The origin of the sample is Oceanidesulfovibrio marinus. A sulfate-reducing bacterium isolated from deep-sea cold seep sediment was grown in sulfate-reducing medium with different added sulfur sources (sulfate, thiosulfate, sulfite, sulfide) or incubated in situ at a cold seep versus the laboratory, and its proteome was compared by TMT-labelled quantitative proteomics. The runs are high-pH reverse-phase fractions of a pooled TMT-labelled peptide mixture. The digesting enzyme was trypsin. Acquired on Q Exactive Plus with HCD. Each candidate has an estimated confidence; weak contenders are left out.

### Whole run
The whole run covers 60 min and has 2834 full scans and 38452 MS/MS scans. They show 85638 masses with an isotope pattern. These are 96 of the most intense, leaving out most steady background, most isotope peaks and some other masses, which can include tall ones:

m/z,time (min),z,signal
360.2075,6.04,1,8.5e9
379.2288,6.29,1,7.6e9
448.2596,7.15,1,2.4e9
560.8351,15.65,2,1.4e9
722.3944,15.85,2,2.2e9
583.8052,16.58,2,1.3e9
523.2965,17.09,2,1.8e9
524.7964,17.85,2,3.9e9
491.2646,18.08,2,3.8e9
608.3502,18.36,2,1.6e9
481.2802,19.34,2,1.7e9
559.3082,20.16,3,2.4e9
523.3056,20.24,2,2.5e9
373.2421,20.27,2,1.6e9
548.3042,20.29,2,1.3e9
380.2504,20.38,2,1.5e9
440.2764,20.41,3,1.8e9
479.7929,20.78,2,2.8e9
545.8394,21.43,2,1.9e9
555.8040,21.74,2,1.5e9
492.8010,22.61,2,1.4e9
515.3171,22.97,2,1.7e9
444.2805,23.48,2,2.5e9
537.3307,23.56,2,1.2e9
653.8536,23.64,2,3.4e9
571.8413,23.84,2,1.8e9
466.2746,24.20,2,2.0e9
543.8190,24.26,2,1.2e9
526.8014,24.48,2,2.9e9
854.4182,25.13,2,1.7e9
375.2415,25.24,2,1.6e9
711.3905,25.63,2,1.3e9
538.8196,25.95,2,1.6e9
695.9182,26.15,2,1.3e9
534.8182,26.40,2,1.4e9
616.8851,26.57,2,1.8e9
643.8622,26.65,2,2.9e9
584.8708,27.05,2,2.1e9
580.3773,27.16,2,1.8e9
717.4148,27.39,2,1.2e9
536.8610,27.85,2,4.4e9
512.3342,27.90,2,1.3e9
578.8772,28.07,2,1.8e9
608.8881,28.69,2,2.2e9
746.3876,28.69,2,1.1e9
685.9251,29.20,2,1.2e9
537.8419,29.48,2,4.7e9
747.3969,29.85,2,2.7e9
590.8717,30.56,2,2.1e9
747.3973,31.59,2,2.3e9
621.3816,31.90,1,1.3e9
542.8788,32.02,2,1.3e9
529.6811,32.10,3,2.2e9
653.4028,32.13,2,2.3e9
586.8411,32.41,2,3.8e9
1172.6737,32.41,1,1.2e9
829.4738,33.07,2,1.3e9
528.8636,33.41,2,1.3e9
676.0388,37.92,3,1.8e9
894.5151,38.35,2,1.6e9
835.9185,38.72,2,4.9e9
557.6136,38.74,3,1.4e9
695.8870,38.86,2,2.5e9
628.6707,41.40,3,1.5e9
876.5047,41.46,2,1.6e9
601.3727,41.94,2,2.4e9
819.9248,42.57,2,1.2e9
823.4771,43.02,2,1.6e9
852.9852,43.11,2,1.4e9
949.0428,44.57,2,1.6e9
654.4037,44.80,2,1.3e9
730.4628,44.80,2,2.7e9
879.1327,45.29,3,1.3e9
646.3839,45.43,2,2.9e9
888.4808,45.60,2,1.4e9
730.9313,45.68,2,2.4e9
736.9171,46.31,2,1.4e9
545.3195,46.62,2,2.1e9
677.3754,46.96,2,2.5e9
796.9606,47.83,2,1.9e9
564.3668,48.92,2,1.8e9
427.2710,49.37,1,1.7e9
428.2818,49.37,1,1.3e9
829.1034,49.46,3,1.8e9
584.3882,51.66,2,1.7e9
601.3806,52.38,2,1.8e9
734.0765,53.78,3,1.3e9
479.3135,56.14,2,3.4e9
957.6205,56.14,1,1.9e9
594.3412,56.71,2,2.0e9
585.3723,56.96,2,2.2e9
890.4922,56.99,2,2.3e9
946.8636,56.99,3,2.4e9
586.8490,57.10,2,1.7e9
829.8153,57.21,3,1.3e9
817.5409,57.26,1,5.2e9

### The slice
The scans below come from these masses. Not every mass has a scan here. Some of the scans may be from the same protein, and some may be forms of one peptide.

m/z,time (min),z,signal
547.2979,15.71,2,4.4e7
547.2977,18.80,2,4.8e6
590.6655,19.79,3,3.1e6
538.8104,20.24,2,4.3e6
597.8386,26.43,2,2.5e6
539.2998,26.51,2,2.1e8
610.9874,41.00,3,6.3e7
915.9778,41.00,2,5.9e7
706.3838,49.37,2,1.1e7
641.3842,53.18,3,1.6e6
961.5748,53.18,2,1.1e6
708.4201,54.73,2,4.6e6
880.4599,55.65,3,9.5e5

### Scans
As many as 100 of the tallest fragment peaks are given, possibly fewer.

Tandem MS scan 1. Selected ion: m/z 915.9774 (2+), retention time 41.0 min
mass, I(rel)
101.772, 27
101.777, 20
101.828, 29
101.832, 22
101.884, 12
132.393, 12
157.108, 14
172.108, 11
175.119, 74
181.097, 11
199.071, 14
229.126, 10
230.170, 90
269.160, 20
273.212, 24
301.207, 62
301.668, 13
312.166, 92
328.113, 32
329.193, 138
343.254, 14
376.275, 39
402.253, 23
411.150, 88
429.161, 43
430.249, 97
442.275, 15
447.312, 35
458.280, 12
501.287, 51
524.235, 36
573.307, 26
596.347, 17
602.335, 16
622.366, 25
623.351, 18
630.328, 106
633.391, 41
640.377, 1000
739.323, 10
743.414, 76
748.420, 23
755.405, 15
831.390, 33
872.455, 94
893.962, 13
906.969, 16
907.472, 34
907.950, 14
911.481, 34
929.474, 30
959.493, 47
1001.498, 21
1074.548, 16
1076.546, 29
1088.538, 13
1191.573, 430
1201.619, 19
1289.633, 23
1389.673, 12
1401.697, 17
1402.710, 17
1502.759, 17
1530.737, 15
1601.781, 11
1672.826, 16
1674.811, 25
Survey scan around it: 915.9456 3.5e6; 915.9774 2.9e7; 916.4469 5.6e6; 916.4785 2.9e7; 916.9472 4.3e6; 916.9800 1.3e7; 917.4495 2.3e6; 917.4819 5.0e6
Proposed sequence: [TMT6plex]-AEAELEGFDPTLPGR (prob. 0.99)
From: Phenylalanine--tRNA ligase alpha subunit (pheS, A0ABX6NIE3)
Fragment ions: 175.119: y(1) +R; 329.193: y(3) +PG; 442.275: y(4) +L; 640.377: y(6) +PT; 755.405: y(7) +D; 959.493: y(9) +GF; 1088.538: y(10) +E; 1201.619: y(11) +L; 1401.697: y(13) +AE; 1530.737: y(14) +E; 301.207: b(1) +[TMT6plex]-A; 430.249: b(2) +E; 501.287: b(3) +A; 630.328: b(4) +E; 743.414: b(5) +L; 872.455: b(6) +E; 929.474: b(7) +G; 1076.546: b(8) +F; 1191.573: b(9) +D; 1389.673: b(11) +PT; 1502.759: b(12) +L; 157.108: y(1)-18; 312.166: y(3)-17; 622.366: y(6)-18; 623.351: y(6)-17; 273.212: a(1); 402.253: a(2); 602.335: a(4); 906.969: parent-18^2; 230.170: whole tag; 1402.710: y(13) iso1

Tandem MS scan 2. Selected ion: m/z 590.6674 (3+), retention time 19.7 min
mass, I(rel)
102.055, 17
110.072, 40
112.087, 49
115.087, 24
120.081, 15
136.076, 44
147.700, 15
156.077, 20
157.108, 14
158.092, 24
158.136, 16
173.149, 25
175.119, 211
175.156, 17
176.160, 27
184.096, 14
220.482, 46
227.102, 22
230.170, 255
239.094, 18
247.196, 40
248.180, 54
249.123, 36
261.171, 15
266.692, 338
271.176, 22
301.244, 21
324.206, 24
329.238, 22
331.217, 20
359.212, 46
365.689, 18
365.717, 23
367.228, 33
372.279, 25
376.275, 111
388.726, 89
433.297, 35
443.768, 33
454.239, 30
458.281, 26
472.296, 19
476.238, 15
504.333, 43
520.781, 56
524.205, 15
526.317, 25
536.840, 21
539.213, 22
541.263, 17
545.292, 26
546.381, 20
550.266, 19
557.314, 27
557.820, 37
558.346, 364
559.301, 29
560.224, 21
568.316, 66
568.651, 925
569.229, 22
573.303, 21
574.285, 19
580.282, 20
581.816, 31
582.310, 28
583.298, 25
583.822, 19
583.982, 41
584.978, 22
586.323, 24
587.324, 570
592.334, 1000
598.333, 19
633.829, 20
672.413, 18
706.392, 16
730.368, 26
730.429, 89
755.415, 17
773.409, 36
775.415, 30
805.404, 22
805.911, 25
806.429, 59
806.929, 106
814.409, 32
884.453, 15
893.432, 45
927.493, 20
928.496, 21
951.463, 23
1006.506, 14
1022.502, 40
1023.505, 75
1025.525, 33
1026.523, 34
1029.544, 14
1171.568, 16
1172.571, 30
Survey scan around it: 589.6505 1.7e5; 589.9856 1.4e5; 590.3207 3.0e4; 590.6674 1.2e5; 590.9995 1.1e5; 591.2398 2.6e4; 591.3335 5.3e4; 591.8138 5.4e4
Proposed sequence: [TMT6plex]-ELDPAERPEAGK[TMT6plex] (prob. 0.99)
From: Phenylalanine--tRNA ligase alpha subunit (pheS, A0ABX6NIE3)
Fragment ions: 376.275: y(1) +K[TMT6plex]; 433.297: y(2) +G; 504.333: y(3) +A; 730.429: y(5) +PE; 365.717: y(5)^2; 443.768: y(6)^2 +R; 592.334: y(9)^2 +PAE; 706.392: y(11)^2 +LD; 359.212: b(1) +[TMT6plex]-E; 472.296: b(2) +L; 587.324: b(3) +D; 755.415: b(5) +PA; 884.453: b(6) +E; 520.781: b(7)^2 +R; 633.829: b(9)^2 +PE; 583.822: y(9)-17^2; 331.217: a(1); 454.239: int. PAER; 102.055: imm. E; 112.087: imm. R-17; 230.170: whole tag

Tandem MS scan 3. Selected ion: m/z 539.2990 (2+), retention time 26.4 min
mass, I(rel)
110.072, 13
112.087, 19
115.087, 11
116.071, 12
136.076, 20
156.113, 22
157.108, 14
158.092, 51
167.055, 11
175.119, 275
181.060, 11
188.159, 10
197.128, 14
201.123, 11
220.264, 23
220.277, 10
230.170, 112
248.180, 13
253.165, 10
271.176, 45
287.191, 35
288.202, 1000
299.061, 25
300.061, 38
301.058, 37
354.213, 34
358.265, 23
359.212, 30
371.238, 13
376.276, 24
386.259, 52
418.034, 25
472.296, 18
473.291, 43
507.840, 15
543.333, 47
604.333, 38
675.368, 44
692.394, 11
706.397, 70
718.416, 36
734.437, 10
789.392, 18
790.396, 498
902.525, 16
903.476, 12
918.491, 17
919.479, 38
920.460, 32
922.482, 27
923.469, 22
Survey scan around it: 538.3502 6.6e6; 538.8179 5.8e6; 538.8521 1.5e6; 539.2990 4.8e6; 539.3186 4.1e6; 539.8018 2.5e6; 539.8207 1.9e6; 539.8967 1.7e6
Proposed sequence: [TMT6plex]-GVSMADLR (prob. 0.90)
From: Phenylalanine--tRNA ligase alpha subunit (pheS, A0ABX6NIE3)
Fragment ions: 175.119: y(1) +R; 288.202: y(2) +L; 287.191: b(1) +[TMT6plex]-G; 386.259: b(2) +V; 473.291: b(3) +S; 604.333: b(4) +M; 675.368: b(5) +A; 790.396: b(6) +D; 903.476: b(7) +L; 157.108: y(1)-18; 158.092: y(1)-17; 271.176: y(2)-17; 358.265: a(2); 112.087: imm. R-17; 230.170: whole tag

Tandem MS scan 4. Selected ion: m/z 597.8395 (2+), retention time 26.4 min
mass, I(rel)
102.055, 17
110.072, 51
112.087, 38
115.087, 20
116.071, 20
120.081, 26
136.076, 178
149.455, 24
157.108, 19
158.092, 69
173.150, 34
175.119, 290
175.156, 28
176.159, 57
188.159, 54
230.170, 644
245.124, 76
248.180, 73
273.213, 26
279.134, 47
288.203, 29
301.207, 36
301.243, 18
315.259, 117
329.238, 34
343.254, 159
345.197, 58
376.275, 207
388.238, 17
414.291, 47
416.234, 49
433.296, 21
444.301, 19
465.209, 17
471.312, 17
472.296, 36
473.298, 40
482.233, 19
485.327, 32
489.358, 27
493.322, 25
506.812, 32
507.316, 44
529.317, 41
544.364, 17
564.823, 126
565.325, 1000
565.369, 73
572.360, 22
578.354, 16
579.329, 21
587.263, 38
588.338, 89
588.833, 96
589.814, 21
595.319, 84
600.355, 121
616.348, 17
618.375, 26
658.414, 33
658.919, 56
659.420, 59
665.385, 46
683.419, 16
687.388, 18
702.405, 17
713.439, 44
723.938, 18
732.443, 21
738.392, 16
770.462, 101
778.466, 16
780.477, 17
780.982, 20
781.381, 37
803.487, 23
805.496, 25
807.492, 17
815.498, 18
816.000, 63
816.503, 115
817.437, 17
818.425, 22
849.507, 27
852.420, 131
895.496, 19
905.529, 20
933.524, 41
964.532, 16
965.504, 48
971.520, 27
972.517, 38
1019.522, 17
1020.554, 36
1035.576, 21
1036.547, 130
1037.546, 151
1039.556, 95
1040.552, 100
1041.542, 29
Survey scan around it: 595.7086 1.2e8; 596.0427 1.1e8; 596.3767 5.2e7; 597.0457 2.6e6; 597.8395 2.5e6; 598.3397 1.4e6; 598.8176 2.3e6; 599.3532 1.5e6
Proposed sequence: [TMT6plex]-IAGELGYSR (prob. 0.99)
From: HTH luxR-type domain-containing protein (DQK91_11340, A0A6P1ZGA6)
Fragment ions: 175.119: y(1) +R; 482.233: y(4) +GYS; 595.319: y(5) +L; 781.381: y(7) +GE; 852.420: y(8) +A; 343.254: b(1) +[TMT6plex]-I; 414.291: b(2) +A; 471.312: b(3) +G; 600.355: b(4) +E; 713.439: b(5) +L; 770.462: b(6) +G; 933.524: b(7) +Y; 1020.554: b(8) +S; 157.108: y(1)-18; 158.092: y(1)-17; 245.124: y(2)-17; 465.209: y(4)-17; 315.259: a(1); 572.360: a(4); 905.529: a(7); 588.833: parent-18^2; 102.055: imm. E; 112.087: imm. R-17; 136.076: imm. Y; 230.170: whole tag

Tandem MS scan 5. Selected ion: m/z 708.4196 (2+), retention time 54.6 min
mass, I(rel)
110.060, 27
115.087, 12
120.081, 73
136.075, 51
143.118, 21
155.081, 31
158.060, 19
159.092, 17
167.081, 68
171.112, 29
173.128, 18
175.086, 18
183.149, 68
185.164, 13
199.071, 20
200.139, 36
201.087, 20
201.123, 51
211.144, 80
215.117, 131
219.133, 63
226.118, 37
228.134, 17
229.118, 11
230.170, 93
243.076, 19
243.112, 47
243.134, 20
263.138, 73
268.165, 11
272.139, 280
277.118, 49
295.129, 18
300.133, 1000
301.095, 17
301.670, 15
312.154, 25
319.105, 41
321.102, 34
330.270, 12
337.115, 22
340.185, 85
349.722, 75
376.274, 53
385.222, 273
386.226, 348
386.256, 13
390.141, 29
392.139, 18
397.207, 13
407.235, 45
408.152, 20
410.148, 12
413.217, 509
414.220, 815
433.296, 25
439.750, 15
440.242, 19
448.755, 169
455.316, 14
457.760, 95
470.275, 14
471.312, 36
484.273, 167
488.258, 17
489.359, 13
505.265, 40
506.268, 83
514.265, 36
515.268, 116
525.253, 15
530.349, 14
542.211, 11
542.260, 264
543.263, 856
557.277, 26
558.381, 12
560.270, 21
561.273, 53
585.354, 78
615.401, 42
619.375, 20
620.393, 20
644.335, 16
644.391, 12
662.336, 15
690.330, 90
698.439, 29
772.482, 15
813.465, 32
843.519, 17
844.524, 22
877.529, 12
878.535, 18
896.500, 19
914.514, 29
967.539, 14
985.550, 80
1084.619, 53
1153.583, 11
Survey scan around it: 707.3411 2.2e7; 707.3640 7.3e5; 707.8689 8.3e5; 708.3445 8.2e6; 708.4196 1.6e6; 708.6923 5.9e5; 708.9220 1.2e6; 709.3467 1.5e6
Proposed sequence: unassigned

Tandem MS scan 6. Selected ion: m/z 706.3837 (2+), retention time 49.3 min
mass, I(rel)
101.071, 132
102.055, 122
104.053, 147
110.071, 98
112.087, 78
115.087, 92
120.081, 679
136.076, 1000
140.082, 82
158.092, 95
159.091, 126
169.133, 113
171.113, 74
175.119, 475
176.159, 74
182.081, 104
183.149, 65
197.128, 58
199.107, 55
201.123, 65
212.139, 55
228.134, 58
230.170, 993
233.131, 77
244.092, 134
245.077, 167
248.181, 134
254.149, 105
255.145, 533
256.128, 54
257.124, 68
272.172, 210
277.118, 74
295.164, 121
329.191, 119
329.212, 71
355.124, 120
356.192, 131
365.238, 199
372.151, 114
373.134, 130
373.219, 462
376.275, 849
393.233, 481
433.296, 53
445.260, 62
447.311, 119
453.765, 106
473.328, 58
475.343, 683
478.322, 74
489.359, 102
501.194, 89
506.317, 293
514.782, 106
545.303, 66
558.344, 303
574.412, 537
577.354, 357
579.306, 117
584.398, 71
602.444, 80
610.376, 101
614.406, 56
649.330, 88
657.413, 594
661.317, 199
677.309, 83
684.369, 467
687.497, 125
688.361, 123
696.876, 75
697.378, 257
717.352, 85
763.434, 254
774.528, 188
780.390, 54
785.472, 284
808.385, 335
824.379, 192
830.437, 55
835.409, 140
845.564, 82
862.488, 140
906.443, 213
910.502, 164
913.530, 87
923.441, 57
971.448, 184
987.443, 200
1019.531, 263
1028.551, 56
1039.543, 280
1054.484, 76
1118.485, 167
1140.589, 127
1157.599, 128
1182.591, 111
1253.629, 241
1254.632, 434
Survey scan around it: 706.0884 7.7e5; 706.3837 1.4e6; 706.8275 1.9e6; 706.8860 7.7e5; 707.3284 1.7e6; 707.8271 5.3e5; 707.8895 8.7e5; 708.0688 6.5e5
Proposed sequence: [TMT6plex]-YLAWFETPR (prob. 0.99)
From: Class I SAM-dependent methyltransferase (E8L03_14390, A0ABX6NJ15)
Fragment ions: 175.119: y(1) +R; 272.172: y(2) +P; 373.219: y(3) +T; 649.330: y(5) +FE; 835.409: y(6) +W; 906.443: y(7) +A; 1019.531: y(8) +L; 393.233: b(1) +[TMT6plex]-Y; 506.317: b(2) +L; 577.354: b(3) +A; 763.434: b(4) +W; 910.502: b(5) +F; 1039.543: b(6) +E; 1140.589: b(7) +T; 158.092: y(1)-17; 255.145: y(2)-17; 356.192: y(3)-17; 365.238: a(1); 478.322: a(2); 697.378: parent-18^2; 102.055: imm. E; 112.087: imm. R-17; 120.081: imm. F; 136.076: imm. Y; 159.091: imm. W; 230.170: whole tag

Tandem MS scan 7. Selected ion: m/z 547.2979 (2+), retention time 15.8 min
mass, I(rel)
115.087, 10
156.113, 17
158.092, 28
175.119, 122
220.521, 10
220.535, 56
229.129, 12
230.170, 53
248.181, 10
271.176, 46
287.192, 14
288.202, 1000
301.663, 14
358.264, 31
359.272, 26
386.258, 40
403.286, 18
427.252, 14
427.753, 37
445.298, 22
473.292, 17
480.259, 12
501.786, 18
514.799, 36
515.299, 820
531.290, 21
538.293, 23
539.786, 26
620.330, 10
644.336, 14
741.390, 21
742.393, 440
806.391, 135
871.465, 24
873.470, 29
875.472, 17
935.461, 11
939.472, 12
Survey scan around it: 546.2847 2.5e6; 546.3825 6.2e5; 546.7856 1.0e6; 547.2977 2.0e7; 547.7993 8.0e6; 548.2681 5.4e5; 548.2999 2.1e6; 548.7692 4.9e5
Relative to scan 3, this peptide measures about 16.00 Da heavier. Recurring here: that scan's b(1), b(2), b(3), y(1) and y(2). Moved by the same mass: scan 3's b(4) to 620.330, b(6) to 806.391.
Proposed sequence: [TMT6plex]-GVSM[Oxidation]ADLR (prob. 0.85)
From: Phenylalanine--tRNA ligase alpha subunit (pheS, A0ABX6NIE3)
Fragment ions: 175.119: y(1) +R; 288.202: y(2) +L; 287.192: b(1) +[TMT6plex]-G; 386.258: b(2) +V; 473.292: b(3) +S; 620.330: b(4) +M[Oxidation]; 806.391: b(6) +AD; 158.092: y(1)-17; 271.176: y(2)-17; 644.336: y(6)-64; 742.393: b(6)-64; 358.264: a(2); 445.298: a(3); 515.299: parent-64^2; 538.293: parent-18^2; 230.170: whole tag

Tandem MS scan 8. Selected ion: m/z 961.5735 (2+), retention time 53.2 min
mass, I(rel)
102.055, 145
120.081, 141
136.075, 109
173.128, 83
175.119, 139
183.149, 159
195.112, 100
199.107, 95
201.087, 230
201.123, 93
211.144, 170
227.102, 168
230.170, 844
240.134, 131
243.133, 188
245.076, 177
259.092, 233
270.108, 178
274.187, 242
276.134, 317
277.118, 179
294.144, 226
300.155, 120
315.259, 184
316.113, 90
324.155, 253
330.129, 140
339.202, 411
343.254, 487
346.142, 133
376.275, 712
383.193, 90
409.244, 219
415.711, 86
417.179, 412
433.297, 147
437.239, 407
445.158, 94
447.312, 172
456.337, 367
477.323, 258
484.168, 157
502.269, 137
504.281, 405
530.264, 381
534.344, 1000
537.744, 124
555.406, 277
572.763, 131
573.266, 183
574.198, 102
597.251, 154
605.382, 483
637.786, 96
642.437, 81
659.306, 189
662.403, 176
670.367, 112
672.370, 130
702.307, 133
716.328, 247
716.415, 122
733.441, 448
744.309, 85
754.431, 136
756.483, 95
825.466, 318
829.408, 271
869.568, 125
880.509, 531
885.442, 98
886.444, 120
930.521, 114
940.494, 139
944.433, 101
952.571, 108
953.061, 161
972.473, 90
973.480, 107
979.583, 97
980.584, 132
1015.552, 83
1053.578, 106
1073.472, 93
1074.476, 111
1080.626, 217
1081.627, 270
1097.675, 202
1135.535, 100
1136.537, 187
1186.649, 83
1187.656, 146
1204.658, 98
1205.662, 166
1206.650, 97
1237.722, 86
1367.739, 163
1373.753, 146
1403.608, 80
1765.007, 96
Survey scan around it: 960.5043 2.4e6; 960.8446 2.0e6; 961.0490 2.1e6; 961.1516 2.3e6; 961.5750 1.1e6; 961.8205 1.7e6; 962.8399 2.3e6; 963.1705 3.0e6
Proposed sequence: [TMT6plex]-IIVSNLLDAGYTGK[TMT6plex] (prob. 0.99)
From: CoA-binding protein (E8L03_07870, A0ABX6NE19)
Fragment ions: 376.275: y(1) +K[TMT6plex]; 433.297: y(2) +G; 534.344: y(3) +T; 754.431: y(5) +GY; 825.466: y(6) +A; 940.494: y(7) +D; 1053.578: y(8) +L; 1367.739: y(11) +SNL; 343.254: b(1) +[TMT6plex]-I; 456.337: b(2) +I; 555.406: b(3) +V; 642.437: b(4) +S; 756.483: b(5) +N; 869.568: b(6) +L; 1097.675: b(8) +LD; 315.259: a(1); 952.571: parent-18^2; 953.061: parent-17^2; 300.155: int. LDA; 136.075: imm. Y; 230.170: whole tag

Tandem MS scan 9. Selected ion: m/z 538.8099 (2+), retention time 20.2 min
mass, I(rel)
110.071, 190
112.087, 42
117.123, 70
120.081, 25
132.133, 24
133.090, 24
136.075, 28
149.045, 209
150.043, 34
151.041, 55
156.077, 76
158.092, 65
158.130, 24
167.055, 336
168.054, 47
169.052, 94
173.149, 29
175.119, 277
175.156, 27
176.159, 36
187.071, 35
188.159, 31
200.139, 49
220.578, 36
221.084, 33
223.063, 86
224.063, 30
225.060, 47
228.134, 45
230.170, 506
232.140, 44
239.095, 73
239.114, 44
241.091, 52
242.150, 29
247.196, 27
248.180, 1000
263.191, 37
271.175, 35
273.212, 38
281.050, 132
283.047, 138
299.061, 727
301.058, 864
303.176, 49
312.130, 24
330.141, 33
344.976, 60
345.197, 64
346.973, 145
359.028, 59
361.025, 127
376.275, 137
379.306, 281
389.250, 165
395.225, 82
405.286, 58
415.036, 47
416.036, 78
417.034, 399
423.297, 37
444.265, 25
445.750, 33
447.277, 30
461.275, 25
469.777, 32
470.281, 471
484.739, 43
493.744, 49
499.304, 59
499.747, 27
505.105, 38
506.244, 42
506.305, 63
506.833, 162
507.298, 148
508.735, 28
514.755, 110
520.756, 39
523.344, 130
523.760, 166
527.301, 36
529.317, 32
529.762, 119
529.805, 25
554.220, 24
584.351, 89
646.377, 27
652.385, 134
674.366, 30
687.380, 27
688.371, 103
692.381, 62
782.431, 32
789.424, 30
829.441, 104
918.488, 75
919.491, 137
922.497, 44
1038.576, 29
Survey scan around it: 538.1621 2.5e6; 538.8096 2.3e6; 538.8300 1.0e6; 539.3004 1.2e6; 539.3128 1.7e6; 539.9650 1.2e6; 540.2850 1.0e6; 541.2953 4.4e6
Proposed sequence: unassigned

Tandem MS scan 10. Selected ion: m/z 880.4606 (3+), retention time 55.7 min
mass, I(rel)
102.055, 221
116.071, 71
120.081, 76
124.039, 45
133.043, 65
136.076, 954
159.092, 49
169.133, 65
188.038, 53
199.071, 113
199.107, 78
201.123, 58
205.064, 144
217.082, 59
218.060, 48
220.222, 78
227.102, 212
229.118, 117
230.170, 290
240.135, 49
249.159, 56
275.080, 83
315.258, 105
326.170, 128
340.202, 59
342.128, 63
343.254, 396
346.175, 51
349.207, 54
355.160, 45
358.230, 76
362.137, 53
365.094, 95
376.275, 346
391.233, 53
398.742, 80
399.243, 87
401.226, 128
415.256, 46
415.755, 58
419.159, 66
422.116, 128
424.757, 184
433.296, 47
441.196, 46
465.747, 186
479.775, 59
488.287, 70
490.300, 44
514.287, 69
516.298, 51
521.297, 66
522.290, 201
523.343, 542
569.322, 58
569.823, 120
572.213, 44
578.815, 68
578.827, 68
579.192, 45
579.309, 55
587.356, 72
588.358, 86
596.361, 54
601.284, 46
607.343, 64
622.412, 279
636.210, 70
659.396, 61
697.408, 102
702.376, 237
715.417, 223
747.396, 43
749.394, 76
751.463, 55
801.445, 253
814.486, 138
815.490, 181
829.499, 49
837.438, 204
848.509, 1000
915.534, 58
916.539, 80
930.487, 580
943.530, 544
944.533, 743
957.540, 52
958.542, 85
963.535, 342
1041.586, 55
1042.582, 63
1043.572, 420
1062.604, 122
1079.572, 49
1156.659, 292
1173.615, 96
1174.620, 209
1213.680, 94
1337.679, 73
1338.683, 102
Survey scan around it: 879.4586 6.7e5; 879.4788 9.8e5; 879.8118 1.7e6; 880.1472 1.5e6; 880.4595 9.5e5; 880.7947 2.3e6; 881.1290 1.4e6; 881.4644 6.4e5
Proposed sequence: [TMT6plex]-QTGWVEILGC[Carbamidomethyl]GM[Oxidation]VDPEVFK[TMT6plex] (prob. 0.99)
From: Phenylalanine--tRNA ligase alpha subunit (pheS, A0ABX6NIE3)
Fragment ions: 376.275: y(1) +K[TMT6plex]; 523.343: y(2) +F; 622.412: y(3) +V; 848.509: y(5) +PE; 424.757: y(5)^2; 963.535: y(6) +D; 1062.604: y(7) +V; 358.230: b(1) +[TMT6plex]-Q; 516.298: b(3) +TG; 702.376: b(4) +W; 801.445: b(5) +V; 930.487: b(6) +E; 1043.572: b(7) +I; 1156.659: b(8) +L; 1213.680: b(9) +G; 415.755: y(5)-18^2; 275.080: int. GC[Carbamidomethyl]G; 326.170: int. PEV; 342.128: int. DPE; 362.137: int. M[Oxidation]VD; 365.094: int. C[Carbamidomethyl]GM[Oxidation]; 419.159: int. GM[Oxidation]VD; 422.116: int. GC[Carbamidomethyl]GM[Oxidation]; 441.196: int. VDPE; 102.055: imm. E; 120.081: imm. F; 133.043: imm. C(cam); 159.092: imm. W; 230.170: whole tag

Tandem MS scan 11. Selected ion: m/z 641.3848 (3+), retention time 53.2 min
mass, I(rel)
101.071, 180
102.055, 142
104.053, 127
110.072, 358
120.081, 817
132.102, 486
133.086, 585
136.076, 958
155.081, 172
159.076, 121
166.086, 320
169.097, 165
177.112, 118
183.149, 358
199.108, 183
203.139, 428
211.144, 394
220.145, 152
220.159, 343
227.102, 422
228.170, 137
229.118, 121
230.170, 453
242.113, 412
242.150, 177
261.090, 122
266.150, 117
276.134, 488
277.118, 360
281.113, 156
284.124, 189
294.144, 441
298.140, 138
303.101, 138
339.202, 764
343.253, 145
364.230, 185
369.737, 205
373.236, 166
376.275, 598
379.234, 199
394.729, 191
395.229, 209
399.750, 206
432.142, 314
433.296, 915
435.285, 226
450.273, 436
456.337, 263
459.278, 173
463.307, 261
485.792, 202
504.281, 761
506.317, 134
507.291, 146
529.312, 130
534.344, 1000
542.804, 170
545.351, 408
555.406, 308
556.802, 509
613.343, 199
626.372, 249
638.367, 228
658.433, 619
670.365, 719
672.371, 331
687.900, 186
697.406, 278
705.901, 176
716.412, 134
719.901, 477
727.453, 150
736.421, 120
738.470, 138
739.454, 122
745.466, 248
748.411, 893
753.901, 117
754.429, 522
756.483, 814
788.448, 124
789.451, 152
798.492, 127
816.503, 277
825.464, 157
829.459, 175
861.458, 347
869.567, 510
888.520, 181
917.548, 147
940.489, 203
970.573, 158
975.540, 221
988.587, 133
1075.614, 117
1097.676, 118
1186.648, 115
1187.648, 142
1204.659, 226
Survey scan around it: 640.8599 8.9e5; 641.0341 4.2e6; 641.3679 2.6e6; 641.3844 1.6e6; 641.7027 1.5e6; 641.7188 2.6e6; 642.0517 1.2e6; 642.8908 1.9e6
Same neutral mass as scan 8, in a different charge state and at about the same time. Shared peaks include that scan's b(6), b(8), y(1), y(2), y(3), y(5), y(6) and y(7).
Proposed sequence: [TMT6plex]-IIVSNLLDAGYTGK[TMT6plex] (prob. 0.99)
From: CoA-binding protein (E8L03_07870, A0ABX6NE19)
Fragment ions: 376.275: y(1) +K[TMT6plex]; 433.296: y(2) +G; 534.344: y(3) +T; 697.406: y(4) +Y; 754.429: y(5) +G; 825.464: y(6) +A; 940.489: y(7) +D; 343.253: b(1) +[TMT6plex]-I; 456.337: b(2) +I; 555.406: b(3) +V; 756.483: b(5) +SN; 869.567: b(6) +L; 1097.676: b(8) +LD; 736.421: y(5)-18; 738.470: b(5)-18; 739.454: b(5)-17; 136.076: imm. Y; 230.170: whole tag

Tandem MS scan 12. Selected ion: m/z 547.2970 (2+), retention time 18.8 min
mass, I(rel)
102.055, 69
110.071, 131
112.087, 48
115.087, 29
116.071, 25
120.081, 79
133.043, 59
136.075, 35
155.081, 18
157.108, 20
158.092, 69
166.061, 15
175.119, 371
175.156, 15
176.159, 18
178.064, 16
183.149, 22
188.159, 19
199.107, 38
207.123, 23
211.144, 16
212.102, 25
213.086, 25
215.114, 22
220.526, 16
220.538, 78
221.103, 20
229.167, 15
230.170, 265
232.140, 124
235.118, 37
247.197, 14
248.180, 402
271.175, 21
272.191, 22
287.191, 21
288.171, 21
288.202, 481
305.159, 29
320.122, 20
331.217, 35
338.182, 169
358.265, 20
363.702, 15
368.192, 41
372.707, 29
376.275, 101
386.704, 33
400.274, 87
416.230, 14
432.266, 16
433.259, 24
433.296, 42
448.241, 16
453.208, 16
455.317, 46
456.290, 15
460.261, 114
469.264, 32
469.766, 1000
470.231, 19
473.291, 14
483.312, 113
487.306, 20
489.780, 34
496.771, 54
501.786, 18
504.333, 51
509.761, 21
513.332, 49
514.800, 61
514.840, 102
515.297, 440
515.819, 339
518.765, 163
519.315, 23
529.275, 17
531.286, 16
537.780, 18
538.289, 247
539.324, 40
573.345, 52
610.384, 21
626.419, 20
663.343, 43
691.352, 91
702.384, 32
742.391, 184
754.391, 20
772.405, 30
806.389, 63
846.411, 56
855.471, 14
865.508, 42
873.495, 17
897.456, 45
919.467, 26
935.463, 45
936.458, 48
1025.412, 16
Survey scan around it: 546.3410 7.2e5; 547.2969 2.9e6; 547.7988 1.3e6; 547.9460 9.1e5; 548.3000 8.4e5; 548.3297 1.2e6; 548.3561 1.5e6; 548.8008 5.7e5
Same precursor as scan 7, but 3 min later. Shared peaks include that scan's b(1), b(3), b(6), y(1) and y(2).
Proposed sequence: [TMT6plex]-GVSM[Oxidation]ADLR (prob. 0.60)
From: Phenylalanine--tRNA ligase alpha subunit (pheS, A0ABX6NIE3), if the peptide is right
Fragment ions: 175.119: y(1) +R; 288.202: y(2) +L; 287.191: b(1) +[TMT6plex]-G; 473.291: b(3) +VS; 806.389: b(6) +M[Oxidation]AD; 919.467: b(7) +L; 157.108: y(1)-18; 158.092: y(1)-17; 271.175: y(2)-17; 742.391: b(6)-64; 855.471: b(7)-64; 358.265: a(2); 515.297: parent-64^2; 538.289: parent-18^2; 112.087: imm. R-17; 230.170: whole tag

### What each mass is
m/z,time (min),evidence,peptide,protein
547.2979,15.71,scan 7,[TMT6plex]-GVSM[Oxidation]ADLR,pheS
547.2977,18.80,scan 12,[TMT6plex]-GVSM[Oxidation]ADLR (uncertain),"pheS, if the peptide is right"
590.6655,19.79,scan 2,[TMT6plex]-ELDPAERPEAGK[TMT6plex],pheS
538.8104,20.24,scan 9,unknown,-
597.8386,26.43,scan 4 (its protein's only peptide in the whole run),[TMT6plex]-IAGELGYSR,HTH luxR-type domain-containing protein (A0A6P1ZGA6) (rests on one peptide)
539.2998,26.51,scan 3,[TMT6plex]-GVSMADLR,pheS
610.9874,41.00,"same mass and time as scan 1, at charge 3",[TMT6plex]-AEAELEGFDPTLPGR,pheS
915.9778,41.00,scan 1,[TMT6plex]-AEAELEGFDPTLPGR,pheS
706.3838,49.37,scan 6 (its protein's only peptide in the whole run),[TMT6plex]-YLAWFETPR,Class I SAM-dependent methyltransferase (A0ABX6NJ15) (rests on one peptide)
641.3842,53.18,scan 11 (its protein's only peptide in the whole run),[TMT6plex]-IIVSNLLDAGYTGK[TMT6plex],CoA-binding protein (A0ABX6NE19) (rests on one peptide)
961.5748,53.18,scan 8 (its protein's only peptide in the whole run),[TMT6plex]-IIVSNLLDAGYTGK[TMT6plex],CoA-binding protein (A0ABX6NE19) (rests on one peptide)
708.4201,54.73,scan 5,unknown,-
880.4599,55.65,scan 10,[TMT6plex]-QTGWVEILGC[Carbamidomethyl]GM[Oxidation]VDPEVFK[TMT6plex],pheS

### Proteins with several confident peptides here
- Scans 1, 2, 3, 7 and 10: 4 peptides of Phenylalanine--tRNA ligase alpha subunit (pheS, A0ABX6NIE3). These scans cover residues 53-64, 89-103, 221-228 and 284-302 of its 348 residues. Scan 12 may belong here too.